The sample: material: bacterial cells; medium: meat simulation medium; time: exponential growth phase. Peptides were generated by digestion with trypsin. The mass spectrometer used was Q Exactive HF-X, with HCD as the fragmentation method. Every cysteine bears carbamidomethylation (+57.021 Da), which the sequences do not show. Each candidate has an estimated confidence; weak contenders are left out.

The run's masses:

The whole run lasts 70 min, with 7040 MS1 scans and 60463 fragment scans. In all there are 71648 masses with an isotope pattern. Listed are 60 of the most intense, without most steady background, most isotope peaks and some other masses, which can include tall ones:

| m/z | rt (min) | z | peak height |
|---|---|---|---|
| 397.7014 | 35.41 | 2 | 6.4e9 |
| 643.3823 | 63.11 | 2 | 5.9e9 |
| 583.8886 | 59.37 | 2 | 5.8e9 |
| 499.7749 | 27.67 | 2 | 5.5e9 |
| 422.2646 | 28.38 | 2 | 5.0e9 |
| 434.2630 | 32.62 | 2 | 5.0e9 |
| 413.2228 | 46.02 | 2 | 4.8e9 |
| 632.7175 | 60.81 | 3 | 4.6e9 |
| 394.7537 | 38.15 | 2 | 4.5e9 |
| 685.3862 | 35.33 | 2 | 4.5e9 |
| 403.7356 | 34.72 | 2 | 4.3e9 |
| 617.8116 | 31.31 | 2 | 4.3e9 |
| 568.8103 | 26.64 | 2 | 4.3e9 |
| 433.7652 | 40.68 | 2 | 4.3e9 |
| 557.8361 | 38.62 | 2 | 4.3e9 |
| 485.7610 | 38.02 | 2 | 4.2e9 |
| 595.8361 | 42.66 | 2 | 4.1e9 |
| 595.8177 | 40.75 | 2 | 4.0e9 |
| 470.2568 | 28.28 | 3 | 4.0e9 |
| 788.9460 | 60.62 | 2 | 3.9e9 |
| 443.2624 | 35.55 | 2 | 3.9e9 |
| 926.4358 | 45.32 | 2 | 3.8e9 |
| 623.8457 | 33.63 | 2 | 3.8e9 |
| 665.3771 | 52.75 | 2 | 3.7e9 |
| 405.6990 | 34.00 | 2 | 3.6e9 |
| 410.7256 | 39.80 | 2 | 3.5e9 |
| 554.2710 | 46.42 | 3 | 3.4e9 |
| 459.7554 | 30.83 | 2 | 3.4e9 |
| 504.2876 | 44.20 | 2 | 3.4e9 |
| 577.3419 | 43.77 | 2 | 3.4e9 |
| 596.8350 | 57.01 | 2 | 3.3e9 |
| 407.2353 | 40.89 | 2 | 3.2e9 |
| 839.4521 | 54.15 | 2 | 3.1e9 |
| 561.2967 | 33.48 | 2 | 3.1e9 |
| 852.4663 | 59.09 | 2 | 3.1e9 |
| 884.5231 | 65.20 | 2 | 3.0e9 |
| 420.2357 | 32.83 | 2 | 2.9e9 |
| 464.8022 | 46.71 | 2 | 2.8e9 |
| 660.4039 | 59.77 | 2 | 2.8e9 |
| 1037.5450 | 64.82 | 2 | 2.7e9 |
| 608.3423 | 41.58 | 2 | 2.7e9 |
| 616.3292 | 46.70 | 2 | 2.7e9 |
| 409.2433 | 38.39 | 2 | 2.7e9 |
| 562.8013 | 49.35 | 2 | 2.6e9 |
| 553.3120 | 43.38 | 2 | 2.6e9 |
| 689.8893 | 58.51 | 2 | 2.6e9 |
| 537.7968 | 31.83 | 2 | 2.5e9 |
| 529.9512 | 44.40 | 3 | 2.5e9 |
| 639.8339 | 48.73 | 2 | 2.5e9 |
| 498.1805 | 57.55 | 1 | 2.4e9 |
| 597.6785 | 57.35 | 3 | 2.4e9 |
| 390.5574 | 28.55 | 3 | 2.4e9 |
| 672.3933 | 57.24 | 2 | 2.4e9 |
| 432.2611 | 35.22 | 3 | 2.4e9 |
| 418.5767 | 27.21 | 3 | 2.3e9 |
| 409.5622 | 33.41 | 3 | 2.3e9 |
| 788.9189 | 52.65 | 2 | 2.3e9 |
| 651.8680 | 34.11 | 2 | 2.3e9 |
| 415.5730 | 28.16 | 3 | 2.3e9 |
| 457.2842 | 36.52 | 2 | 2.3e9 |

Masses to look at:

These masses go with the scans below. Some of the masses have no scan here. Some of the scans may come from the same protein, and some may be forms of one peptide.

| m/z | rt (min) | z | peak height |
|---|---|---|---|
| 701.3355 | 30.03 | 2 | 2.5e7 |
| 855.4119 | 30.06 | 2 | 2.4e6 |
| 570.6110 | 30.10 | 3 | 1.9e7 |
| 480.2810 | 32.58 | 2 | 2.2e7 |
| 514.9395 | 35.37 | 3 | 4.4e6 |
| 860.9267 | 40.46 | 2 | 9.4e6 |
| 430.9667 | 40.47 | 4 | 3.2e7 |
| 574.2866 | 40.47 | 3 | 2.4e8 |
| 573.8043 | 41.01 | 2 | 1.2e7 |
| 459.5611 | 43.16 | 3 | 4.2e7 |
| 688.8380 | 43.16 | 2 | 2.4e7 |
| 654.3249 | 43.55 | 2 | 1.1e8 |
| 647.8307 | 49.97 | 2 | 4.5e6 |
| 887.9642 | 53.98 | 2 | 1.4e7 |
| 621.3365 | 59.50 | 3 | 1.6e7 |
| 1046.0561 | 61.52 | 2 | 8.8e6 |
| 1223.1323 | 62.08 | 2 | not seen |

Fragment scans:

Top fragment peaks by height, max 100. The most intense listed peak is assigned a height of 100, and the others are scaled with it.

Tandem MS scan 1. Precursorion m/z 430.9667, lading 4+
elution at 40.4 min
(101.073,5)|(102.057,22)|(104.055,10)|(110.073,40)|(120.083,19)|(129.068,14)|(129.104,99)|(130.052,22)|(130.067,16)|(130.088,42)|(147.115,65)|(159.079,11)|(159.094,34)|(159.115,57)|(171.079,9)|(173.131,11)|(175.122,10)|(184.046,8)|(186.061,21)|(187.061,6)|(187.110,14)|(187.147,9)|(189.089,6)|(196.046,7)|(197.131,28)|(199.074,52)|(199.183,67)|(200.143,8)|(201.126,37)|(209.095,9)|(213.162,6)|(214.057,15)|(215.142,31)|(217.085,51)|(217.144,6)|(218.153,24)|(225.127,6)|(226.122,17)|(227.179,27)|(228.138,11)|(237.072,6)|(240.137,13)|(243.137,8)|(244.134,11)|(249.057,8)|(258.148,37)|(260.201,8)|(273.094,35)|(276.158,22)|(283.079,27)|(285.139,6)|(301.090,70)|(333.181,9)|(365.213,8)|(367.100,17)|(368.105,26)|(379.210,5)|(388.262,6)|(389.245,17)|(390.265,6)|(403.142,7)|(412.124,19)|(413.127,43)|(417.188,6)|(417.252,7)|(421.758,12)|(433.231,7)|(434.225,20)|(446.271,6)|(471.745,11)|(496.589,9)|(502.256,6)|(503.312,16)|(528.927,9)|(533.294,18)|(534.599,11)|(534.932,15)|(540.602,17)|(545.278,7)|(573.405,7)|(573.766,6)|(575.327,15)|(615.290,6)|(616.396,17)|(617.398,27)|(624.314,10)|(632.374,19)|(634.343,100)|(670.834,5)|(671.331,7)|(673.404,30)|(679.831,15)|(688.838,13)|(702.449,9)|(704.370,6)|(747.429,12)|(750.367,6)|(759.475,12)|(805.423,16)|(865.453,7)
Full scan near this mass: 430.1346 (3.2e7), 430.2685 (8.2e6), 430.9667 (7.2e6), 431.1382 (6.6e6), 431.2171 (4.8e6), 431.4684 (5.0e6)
Best candidate: TDKEGTFHTEWLEK (confident)
Labelled peaks:
147.115 y1
276.158 y2
389.245 y3
575.327 y4
704.370 y5
805.423 y6
471.745 y7++
545.278 y8++
624.314 y10++
688.838 y11++
502.256 y12+++
540.602 y13+++
217.085 b2
573.766 b10++
129.104 y1-H2O
130.088 y1-NH3
258.148 y2-H2O
130.067 y2-NH3++
679.831 y11-H2O++
199.074 b2-H2O
189.089 a2
102.057 immonium E
110.073 immonium H
120.083 immonium F
159.094 immonium W

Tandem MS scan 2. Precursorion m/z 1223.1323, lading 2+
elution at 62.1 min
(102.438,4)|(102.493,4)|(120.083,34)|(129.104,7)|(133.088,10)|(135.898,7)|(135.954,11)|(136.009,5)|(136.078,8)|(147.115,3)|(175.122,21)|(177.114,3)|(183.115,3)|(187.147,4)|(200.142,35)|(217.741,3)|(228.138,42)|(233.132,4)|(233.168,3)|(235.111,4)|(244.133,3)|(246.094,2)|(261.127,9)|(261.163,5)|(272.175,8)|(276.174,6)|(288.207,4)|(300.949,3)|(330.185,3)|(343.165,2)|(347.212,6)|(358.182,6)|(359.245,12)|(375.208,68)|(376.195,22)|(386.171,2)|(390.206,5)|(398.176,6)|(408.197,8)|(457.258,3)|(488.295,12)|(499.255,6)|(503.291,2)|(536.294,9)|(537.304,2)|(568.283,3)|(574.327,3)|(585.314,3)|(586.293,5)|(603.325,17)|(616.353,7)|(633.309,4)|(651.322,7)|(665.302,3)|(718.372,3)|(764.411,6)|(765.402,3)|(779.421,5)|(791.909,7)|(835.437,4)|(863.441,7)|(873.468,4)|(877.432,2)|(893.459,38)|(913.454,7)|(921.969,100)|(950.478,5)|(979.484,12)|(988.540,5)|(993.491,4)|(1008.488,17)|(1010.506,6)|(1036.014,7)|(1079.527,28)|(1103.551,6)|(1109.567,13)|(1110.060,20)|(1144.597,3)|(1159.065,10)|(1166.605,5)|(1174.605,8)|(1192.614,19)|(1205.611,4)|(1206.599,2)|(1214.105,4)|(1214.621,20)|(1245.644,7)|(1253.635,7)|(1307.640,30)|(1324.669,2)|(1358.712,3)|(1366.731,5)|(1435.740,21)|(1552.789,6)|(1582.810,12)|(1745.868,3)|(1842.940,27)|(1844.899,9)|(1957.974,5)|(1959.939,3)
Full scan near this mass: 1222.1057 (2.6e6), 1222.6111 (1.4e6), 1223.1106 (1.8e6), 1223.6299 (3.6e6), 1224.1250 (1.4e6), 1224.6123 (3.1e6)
Best candidate: NLFLDPYFKDIADNYQEALR (confident)
Labelled peaks:
175.122 y1
288.207 y2
359.245 y3
616.353 y5
779.421 y6
893.459 y7
1008.488 y8
1079.527 y9
1192.614 y10
1307.640 y11
1435.740 y12
718.372 y12++
1582.810 y13
791.909 y13++
1745.868 y14
1842.940 y15
921.969 y15++
1109.567 y18++
228.138 b2
375.208 b3
488.295 b4
603.325 b5
863.441 b7
1010.506 b8
1253.635 b10
1366.731 b11
1552.789 b13
1957.974 b16
979.484 b16++
1174.605 y10-H2O
913.454 y15-NH3++
358.182 b3-NH3
585.314 b5-H2O
586.293 b5-NH3
993.491 b8-NH3
200.142 a2
347.212 a3
1214.621 precursor-NH3++
233.132 PY-CO internal
233.168 LF-CO internal
244.133 KD internal
261.127 PY internal
261.163 LF internal
276.174 FK internal
376.195 FLD internal
408.197 PYF internal
536.294 PYFK internal
651.322 PYFKD internal
764.411 PYFKDI internal
120.083 immonium F
136.078 immonium Y
1110.060 y18++ M+1

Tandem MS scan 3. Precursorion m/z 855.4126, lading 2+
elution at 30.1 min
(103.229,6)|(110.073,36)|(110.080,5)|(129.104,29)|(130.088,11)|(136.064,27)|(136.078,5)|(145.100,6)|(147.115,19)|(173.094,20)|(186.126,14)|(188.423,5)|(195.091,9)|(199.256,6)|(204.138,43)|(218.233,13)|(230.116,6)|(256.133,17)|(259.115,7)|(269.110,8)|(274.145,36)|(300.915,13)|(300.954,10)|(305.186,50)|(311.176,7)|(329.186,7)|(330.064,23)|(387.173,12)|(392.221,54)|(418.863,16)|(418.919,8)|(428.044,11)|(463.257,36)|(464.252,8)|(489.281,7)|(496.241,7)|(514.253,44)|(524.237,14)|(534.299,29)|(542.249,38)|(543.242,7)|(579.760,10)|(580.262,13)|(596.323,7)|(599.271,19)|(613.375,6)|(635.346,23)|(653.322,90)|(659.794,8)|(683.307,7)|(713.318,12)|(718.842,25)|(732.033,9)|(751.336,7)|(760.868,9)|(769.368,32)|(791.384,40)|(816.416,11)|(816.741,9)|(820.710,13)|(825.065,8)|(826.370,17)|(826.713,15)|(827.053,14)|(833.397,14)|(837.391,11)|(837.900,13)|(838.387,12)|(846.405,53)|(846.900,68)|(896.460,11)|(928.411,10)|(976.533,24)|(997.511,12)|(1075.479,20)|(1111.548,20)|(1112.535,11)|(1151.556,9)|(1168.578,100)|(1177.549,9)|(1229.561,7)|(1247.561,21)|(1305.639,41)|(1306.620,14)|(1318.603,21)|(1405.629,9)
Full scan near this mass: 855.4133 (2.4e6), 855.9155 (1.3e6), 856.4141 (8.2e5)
Best candidate: TATMHGNTNFTAASTGK (confident)
Labelled peaks:
147.115 y1
204.138 y2
305.186 y3
392.221 y4
463.257 y5
534.299 y6
635.346 y7
896.460 y9
997.511 y10
1111.548 y11
1168.578 y12
1305.639 y13
653.322 y13++
718.842 y14++
769.368 y15++
173.094 b2
274.145 b3
542.249 b5
599.271 b6
713.318 b7
928.411 b9
1075.479 b10
1247.561 b12
1318.603 b13
1405.629 b14
129.104 y1-H2O
130.088 y1-NH3
186.126 y2-H2O
1151.556 y12-NH3
256.133 b3-H2O
387.173 b4-H2O
524.237 b5-H2O
579.760 b11-H2O++
1229.561 b12-H2O
145.100 a2
514.253 a5
846.405 precursor-H2O++
846.900 precursor-NH3++
195.091 HG internal
230.116 AAS internal
269.110 MH internal
110.073 immonium H
580.262 b11-H2O++ M+1

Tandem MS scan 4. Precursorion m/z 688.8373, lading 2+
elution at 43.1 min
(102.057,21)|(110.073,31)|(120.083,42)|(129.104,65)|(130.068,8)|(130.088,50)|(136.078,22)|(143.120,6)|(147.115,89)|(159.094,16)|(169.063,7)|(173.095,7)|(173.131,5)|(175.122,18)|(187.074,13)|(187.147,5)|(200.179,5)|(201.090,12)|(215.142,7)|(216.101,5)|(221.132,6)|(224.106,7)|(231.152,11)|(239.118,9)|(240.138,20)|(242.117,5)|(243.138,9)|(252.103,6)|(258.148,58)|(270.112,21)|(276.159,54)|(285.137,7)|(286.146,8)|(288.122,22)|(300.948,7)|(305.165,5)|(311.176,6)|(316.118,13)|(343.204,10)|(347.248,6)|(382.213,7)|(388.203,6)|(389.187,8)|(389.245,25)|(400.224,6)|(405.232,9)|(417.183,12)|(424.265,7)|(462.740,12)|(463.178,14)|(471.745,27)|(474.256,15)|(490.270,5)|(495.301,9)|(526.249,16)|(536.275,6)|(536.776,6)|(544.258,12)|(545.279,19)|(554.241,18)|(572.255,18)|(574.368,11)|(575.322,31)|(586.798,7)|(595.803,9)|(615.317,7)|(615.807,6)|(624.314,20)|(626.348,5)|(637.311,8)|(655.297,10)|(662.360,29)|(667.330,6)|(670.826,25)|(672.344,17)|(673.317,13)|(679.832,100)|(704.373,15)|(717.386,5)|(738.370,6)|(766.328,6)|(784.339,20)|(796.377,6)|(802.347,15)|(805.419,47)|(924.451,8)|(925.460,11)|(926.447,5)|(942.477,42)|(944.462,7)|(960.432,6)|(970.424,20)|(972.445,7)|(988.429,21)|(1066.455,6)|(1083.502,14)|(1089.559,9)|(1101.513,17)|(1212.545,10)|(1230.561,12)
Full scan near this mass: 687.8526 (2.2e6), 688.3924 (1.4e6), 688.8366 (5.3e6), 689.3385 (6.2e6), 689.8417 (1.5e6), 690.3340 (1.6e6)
Relative to scan 1, the neutral mass is about 344.18 Da lighter. The peaks in common include that scan's y2, y3, y4, y5, y6, y7++, y8++ and y10++.
Best candidate: EGTFHTEWLEK (confident)
Labelled peaks:
147.115 y1
276.159 y2
389.245 y3
575.322 y4
704.373 y5
805.419 y6
942.477 y7
471.745 y7++
1089.559 y8
545.279 y8++
595.803 y9++
624.314 y10++
187.074 b2
288.122 b3
572.255 b5
802.347 b7
988.429 b8
1101.513 b9
1230.561 b10
129.104 y1-H2O
130.088 y1-NH3
258.148 y2-H2O
925.460 y7-NH3
462.740 y7-H2O++
536.275 y8-H2O++
586.798 y9-H2O++
615.807 y10-NH3++
169.063 b2-H2O
270.112 b3-H2O
417.183 b4-H2O
554.241 b5-H2O
655.297 b6-H2O
784.339 b7-H2O
970.424 b8-H2O
1083.502 b9-H2O
1212.545 b10-H2O
102.057 a1
544.258 a5
960.432 a8
679.832 precursor-H2O++
215.142 LE-CO internal
239.118 HT internal
243.138 LE internal
285.137 FH internal
110.073 immonium H
120.083 immonium F
159.094 immonium W
536.776 y8-H2O++ M+1

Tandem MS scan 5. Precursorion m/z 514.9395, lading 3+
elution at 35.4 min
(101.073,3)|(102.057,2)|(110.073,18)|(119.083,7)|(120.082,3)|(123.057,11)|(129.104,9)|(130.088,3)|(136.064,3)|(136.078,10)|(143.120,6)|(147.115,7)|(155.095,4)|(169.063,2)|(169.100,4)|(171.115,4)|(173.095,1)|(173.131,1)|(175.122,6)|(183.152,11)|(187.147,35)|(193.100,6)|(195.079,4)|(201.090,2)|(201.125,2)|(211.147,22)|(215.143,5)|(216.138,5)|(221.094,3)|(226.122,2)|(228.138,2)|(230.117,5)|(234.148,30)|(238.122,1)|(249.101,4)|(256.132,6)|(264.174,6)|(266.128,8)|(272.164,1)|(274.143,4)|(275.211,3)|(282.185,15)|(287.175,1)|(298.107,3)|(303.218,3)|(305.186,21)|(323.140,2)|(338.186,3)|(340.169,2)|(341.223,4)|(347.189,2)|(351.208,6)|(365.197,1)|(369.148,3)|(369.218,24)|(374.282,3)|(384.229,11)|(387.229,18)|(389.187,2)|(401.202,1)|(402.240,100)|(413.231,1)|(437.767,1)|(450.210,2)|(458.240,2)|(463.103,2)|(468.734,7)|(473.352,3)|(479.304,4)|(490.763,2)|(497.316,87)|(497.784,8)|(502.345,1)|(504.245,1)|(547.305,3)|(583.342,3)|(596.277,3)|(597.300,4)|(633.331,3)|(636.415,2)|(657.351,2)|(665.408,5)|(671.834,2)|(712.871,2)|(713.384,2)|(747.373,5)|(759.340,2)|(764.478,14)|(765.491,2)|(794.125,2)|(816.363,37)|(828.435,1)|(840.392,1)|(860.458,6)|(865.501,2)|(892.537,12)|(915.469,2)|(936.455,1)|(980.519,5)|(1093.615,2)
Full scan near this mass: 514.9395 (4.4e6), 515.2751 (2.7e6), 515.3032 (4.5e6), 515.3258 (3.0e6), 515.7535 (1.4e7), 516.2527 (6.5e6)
Best candidate: TQGYIDNDYVVKK (probable)
Labelled peaks:
147.115 y1
275.211 y2
374.282 y3
473.352 y4
636.415 y5
980.519 y8
490.763 y8++
547.305 y9++
657.351 y11++
230.117 b2
450.210 b4
129.104 y1-H2O
130.088 y1-NH3
712.871 y12-NH3++
101.073 immonium Q
136.078 immonium Y
Probably co-isolated: HQVYILTR, charge 2, m/z 515.30; its peaks: y1 175.122, b2 266.128, b3 365.197, y4 502.345, y5 665.408, y6 764.478, y7 892.537

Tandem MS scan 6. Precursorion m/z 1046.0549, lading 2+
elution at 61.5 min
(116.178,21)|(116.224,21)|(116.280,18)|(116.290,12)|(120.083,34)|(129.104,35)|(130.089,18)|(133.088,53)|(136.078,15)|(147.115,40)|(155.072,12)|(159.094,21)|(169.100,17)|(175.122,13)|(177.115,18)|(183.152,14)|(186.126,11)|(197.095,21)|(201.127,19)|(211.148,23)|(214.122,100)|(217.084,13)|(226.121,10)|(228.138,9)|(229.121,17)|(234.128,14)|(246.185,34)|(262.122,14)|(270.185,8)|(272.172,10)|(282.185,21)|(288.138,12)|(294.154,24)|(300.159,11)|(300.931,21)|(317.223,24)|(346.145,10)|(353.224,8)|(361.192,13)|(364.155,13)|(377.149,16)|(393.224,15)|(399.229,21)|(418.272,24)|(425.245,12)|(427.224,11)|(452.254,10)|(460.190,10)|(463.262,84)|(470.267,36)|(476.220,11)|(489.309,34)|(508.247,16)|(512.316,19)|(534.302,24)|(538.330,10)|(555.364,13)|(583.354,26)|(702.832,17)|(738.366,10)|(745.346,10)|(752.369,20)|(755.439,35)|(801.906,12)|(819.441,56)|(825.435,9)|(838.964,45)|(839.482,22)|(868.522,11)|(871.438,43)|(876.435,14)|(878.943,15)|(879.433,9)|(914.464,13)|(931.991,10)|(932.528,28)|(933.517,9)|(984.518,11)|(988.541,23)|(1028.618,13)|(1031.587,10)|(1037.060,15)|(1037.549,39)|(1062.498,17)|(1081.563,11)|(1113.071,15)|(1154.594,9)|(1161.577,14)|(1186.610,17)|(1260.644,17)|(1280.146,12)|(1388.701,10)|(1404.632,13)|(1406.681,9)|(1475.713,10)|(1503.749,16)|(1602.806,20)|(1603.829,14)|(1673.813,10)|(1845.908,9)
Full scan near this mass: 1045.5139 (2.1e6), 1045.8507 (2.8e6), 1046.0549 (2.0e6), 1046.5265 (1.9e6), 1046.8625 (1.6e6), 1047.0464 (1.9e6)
Best candidate: DIADNYQEALRDVVATAVK (confident)
Labelled peaks:
147.115 y1
246.185 y2
317.223 y3
418.272 y4
489.309 y5
838.964 y15++
931.991 y17++
988.541 y18++
229.121 b2
300.159 b3
702.832 b12++
752.369 b13++
1602.806 b14
801.906 b14++
1845.908 b17
129.104 y1-H2O
130.089 y1-NH3
878.943 b16-H2O++
879.433 b16-NH3++
914.464 b17-H2O++
201.127 a2
1037.060 precursor-H2O++
1037.549 precursor-NH3++
270.185 VVA internal
136.078 immonium Y

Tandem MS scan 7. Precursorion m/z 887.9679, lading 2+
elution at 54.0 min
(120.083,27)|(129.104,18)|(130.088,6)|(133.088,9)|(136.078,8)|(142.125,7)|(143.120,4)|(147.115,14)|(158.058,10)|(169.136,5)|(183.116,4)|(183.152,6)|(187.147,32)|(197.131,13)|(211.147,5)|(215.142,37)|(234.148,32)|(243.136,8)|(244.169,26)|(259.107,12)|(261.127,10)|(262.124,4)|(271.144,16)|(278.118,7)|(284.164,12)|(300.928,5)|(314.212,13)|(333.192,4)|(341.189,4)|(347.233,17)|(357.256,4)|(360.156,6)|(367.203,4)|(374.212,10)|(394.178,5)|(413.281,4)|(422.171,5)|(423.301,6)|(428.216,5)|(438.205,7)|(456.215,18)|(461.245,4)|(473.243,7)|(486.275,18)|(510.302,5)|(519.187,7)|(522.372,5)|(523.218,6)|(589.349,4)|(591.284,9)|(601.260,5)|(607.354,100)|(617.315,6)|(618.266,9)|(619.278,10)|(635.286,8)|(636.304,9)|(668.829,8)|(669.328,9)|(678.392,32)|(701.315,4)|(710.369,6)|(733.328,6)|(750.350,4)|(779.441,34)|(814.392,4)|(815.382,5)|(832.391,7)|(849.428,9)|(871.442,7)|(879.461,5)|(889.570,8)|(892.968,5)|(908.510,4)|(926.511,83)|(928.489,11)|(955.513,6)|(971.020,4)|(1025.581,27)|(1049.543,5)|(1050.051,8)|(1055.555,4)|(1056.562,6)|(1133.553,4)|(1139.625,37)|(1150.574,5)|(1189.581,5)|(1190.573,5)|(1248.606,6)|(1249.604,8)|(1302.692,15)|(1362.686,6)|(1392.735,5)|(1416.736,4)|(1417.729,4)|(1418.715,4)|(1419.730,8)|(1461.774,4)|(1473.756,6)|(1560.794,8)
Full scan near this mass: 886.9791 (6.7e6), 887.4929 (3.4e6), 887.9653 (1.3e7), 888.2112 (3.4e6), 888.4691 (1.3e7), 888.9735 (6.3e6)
Best candidate: LTSGNYNVFTAPYLSK (confident)
Labelled peaks:
147.115 y1
234.148 y2
347.233 y3
510.302 y4
607.354 y5
678.392 y6
779.441 y7
926.511 y8
1025.581 y9
1139.625 y10
1302.692 y11
1416.736 y12
1473.756 y13
1560.794 y14
215.142 b2
473.243 b5
636.304 b6
750.350 b7
849.428 b8
129.104 y1-H2O
130.088 y1-NH3
589.349 y5-H2O
908.510 y8-H2O
197.131 b2-H2O
284.164 b3-H2O
341.189 b4-H2O
456.215 b5-NH3
619.278 b6-NH3
733.328 b7-NH3
832.391 b8-NH3
1150.574 b11-H2O
1248.606 b12-NH3
187.147 a2
879.461 precursor-NH3++
259.107 SGN internal
261.127 PY internal
278.118 NY internal
360.156 TSGN internal
374.212 PYL internal
422.171 SGNY internal
461.245 PYLS internal
120.083 immonium F
136.078 immonium Y
1249.604 b12-NH3 M+1
1417.729 y12 M+1

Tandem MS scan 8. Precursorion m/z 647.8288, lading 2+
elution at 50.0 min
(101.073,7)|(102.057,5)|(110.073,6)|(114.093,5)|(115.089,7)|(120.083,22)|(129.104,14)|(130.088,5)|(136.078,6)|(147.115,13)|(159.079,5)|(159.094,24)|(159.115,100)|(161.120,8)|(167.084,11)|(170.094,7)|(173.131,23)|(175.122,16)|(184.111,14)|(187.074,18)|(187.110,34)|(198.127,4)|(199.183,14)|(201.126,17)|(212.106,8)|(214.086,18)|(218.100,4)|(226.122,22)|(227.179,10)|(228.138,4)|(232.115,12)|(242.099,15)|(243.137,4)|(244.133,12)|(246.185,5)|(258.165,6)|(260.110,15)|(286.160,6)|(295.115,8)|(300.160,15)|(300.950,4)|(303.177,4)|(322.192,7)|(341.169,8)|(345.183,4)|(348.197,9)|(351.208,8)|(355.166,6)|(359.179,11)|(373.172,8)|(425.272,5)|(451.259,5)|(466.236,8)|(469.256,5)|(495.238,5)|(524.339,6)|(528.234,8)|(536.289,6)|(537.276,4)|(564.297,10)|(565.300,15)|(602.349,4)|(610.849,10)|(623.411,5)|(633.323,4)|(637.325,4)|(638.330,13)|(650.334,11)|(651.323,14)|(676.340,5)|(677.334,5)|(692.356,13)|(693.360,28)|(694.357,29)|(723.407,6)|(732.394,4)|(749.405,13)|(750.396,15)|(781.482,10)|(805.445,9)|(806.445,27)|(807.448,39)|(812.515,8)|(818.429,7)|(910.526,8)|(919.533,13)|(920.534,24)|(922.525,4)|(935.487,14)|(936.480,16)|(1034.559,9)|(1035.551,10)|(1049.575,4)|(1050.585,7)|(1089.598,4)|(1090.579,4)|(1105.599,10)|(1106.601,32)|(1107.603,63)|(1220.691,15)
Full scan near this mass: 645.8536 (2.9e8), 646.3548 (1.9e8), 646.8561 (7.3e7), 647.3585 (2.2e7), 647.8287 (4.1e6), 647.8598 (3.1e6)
Best candidate: QMVWVNAN(deam)GFK (likely) / QMVWVNANGFK selected as M+1 (unlikely)
Deamidation and a 13C precursor both add about 1 Da.
Labelled peaks for the first candidate:
147.115 y1
351.208 y3
466.236 y4
537.276 y5
651.323 y6
750.396 y7
936.480 y8
260.110 b2
359.179 b3
129.104 y1-H2O
130.088 y1-NH3
242.099 b2-H2O
341.169 b3-H2O
528.234 b4-NH3
101.073 a1
232.115 a2
120.083 immonium F
159.094 immonium W

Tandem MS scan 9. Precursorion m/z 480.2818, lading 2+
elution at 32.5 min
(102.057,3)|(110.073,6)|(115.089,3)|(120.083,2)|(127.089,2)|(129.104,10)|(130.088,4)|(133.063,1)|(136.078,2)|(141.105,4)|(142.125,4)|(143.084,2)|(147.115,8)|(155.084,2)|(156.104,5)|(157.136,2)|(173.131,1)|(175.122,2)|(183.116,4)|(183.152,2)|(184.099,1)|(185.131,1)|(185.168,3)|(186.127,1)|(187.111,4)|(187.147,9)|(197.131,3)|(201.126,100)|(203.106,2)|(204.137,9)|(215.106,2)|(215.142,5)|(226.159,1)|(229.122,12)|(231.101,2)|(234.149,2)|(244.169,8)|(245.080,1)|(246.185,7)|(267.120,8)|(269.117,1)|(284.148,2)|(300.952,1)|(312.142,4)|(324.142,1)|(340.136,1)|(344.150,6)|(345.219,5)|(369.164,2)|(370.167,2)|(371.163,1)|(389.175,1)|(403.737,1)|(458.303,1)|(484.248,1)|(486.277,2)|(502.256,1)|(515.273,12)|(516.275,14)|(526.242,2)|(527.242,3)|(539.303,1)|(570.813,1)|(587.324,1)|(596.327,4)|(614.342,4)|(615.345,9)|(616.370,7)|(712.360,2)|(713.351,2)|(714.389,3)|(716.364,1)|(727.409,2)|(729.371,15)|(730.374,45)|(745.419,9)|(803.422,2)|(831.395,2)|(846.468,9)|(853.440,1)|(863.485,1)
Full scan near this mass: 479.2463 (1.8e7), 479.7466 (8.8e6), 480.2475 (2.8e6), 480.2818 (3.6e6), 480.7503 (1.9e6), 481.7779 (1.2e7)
Best candidate: ITESAITPK (confident)
Labelled peaks:
147.115 y1
244.169 y2
345.219 y3
458.303 y4
616.370 y6
745.419 y7
846.468 y8
215.142 b2
502.256 b5
615.345 b6
129.104 y1-H2O
130.088 y1-NH3
226.159 y2-H2O
727.409 y7-H2O
197.131 b2-H2O
484.248 b5-H2O
187.147 a2
102.057 immonium E

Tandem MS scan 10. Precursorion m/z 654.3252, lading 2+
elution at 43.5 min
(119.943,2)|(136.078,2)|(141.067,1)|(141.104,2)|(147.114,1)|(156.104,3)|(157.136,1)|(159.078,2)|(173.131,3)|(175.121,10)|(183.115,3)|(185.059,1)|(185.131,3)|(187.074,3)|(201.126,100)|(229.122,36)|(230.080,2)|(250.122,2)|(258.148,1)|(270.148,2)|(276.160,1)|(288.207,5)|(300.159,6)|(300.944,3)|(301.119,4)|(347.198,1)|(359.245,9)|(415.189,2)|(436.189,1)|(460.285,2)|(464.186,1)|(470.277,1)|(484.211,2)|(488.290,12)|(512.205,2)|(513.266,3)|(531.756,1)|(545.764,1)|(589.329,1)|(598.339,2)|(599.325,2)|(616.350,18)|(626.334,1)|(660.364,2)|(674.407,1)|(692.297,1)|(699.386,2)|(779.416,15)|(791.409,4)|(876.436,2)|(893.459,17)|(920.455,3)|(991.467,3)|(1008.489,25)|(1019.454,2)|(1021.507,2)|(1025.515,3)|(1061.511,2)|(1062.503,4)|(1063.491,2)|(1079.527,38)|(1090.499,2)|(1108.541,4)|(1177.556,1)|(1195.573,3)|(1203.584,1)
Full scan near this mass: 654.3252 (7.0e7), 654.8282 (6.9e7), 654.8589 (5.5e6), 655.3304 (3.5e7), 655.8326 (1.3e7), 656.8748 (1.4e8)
Against scan 2, the neutral mass is about 1137.61 Da lighter. Recurring here: that scan's y1, y2, y3, y5, y6, y7, y8 and y9. Moved by the same mass: that scan's b11 to 229.122 (b2 here).
Best candidate: DIADNYQEALR (confident)
Labelled peaks:
175.121 y1
288.207 y2
359.245 y3
488.290 y4
616.350 y5
779.416 y6
893.459 y7
1008.489 y8
1079.527 y9
229.122 b2
300.159 b3
415.189 b4
692.297 b6
470.277 y4-H2O
598.339 y5-H2O
599.325 y5-NH3
876.436 y7-NH3
991.467 y8-NH3
1061.511 y9-H2O
1062.503 y9-NH3
531.756 y9-NH3++
512.205 b5-NH3
201.126 a2
157.136 IA-CO internal
159.078 AD-CO internal
185.131 IA internal
187.074 AD internal
230.080 DN internal
301.119 ADN internal
464.186 ADNY internal
136.078 immonium Y
Probably co-isolated: LSSTEMAELAEK, charge 2, m/z 654.83; its peaks: y1 147.114, y2 276.160, y3 347.198, y4 460.285, y5 589.329, y6 660.364, y7 791.409, y8 920.455, y9 1021.507, y10 1108.541, y11 1195.573

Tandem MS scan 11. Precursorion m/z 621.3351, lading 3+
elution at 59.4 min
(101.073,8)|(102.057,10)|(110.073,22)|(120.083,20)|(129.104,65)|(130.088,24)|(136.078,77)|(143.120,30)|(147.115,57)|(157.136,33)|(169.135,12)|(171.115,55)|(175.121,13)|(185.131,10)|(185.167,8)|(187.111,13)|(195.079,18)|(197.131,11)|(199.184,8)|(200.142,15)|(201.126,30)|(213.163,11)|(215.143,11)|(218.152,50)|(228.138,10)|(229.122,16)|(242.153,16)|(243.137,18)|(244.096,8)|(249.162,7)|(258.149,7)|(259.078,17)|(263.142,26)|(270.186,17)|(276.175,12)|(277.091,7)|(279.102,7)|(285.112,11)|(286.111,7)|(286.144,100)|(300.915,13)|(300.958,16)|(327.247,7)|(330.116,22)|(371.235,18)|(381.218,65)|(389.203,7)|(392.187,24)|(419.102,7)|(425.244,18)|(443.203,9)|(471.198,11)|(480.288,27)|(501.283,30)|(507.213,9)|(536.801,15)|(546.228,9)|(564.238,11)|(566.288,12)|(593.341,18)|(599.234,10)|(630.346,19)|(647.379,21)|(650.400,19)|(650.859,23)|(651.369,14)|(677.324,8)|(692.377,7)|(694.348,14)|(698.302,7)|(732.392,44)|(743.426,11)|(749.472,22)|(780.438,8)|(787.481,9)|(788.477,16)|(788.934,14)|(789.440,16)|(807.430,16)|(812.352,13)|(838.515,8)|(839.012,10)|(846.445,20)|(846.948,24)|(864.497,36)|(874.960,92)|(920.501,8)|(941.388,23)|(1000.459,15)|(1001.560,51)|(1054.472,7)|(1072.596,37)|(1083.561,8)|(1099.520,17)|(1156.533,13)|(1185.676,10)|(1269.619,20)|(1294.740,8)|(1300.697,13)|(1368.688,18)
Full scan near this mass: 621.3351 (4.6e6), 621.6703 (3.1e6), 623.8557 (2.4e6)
Best candidate: IGDLYDLAHDVGIVYAK (confident)
Labelled peaks:
147.115 y1
218.152 y2
381.218 y3
480.288 y4
650.400 y6
749.472 y7
864.497 y8
1001.560 y9
501.283 y9++
1072.596 y10
536.801 y10++
1185.676 y11
593.341 y11++
1300.697 y12
650.859 y12++
732.392 y13++
788.934 y14++
846.445 y15++
874.960 y16++
171.115 b2
286.144 b3
677.324 b6
1269.619 b12
129.104 y1-H2O
130.088 y1-NH3
200.142 y2-H2O
201.126 y2-NH3
143.120 a2
258.149 a3
157.136 LA-CO internal
185.131 LA internal
185.167 IV-CO internal
213.163 IV internal
229.122 DL internal
263.142 VY internal
270.186 VGI internal
279.102 YD internal
392.187 DLY internal
507.213 DLYD internal
110.073 immonium H
136.078 immonium Y
789.440 y14++ M+1
846.948 y15++ M+1

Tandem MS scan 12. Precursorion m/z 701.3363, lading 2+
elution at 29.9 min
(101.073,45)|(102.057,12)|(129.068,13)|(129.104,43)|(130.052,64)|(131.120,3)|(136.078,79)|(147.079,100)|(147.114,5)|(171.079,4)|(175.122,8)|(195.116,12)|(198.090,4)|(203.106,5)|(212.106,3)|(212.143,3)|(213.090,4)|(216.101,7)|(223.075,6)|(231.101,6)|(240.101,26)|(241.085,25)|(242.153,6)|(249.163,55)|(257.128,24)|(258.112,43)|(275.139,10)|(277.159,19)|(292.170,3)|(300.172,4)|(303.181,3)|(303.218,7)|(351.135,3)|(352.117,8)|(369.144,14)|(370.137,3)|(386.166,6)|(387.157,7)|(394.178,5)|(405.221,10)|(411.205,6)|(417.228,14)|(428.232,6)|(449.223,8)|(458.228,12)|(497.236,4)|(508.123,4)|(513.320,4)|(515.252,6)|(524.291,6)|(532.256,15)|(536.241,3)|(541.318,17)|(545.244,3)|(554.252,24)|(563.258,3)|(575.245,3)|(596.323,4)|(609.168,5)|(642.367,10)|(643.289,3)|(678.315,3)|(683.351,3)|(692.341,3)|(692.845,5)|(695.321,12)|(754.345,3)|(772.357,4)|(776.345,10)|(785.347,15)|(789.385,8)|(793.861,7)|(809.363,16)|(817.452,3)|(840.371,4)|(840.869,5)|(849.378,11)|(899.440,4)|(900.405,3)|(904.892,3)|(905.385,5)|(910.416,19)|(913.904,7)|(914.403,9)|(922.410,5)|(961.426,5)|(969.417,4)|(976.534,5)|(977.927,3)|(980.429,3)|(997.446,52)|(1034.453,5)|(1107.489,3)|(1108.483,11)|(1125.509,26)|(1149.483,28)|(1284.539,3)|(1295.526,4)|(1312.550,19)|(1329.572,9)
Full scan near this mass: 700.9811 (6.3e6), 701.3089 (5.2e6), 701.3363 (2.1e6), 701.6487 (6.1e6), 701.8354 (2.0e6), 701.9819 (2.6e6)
Best candidate: YLQSTNYDNQR (confident)
Labelled peaks:
175.122 y1
303.181 y2
417.228 y3
532.256 y4
695.321 y5
809.363 y6
910.416 y7
997.446 y8
1125.509 y9
563.258 y9++
277.159 b2
405.221 b3
980.429 y8-NH3
1107.489 y9-H2O
1108.483 y9-NH3
554.252 y9-H2O++
249.163 a2
101.073 immonium Q
136.078 immonium Y

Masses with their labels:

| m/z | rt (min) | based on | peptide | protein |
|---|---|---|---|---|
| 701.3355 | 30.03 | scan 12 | YLQSTNYDNQR | GW domain-containing protein (A0A2X0S6A5) |
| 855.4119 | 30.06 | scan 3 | TATMHGNTNFTAASTGK | GW domain-containing protein (A0A2X0S6A5) |
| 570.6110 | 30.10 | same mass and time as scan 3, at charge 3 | TATMHGNTNFTAASTGK | GW domain-containing protein (A0A2X0S6A5) |
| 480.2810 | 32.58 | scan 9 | ITESAITPK | GW domain-containing protein (A0A2X0S6A5) |
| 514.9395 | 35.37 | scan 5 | TQGYIDNDYVVKK | GW domain-containing protein (A0A2X0S6A5) |
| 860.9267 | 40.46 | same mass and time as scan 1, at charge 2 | TDKEGTFHTEWLEK | gndA |
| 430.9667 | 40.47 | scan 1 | TDKEGTFHTEWLEK | gndA |
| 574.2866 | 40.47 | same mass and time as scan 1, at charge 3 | TDKEGTFHTEWLEK | gndA |
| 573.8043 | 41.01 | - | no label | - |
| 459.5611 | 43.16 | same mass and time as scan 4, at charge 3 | EGTFHTEWLEK | gndA |
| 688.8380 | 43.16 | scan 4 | EGTFHTEWLEK | gndA |
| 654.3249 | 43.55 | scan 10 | DIADNYQEALR | gndA |
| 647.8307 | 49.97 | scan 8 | QMVWVNAN(deam)GFK (uncertain) | GW domain-containing protein (A0A2X0S6A5) |
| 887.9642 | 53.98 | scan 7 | LTSGNYNVFTAPYLSK | GW domain-containing protein (A0A2X0S6A5) |
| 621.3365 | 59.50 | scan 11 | IGDLYDLAHDVGIVYAK | GW domain-containing protein (A0A2X0S6A5) |
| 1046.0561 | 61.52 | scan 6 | DIADNYQEALRDVVATAVK | gndA |
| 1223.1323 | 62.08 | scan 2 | NLFLDPYFKDIADNYQEALR | gndA |

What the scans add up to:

- Scans 1, 2, 4, 6 and 10: 5 peptides of 6-phosphogluconate dehydrogenase, decarboxylating (gndA, A0A1D2LDY5). These scans cover residues 388-415 and 458-471 of its 471 residues.
- Scans 3, 5, 7, 8, 9, 11 and 12: 7 peptides of GW domain-containing protein (BTBSAS_20132, A0A2X0S6A5). These scans cover residues 127-142, 150-162, 180-190, 239-247, 299-315, 440-450 and 463-479 of its 509 residues.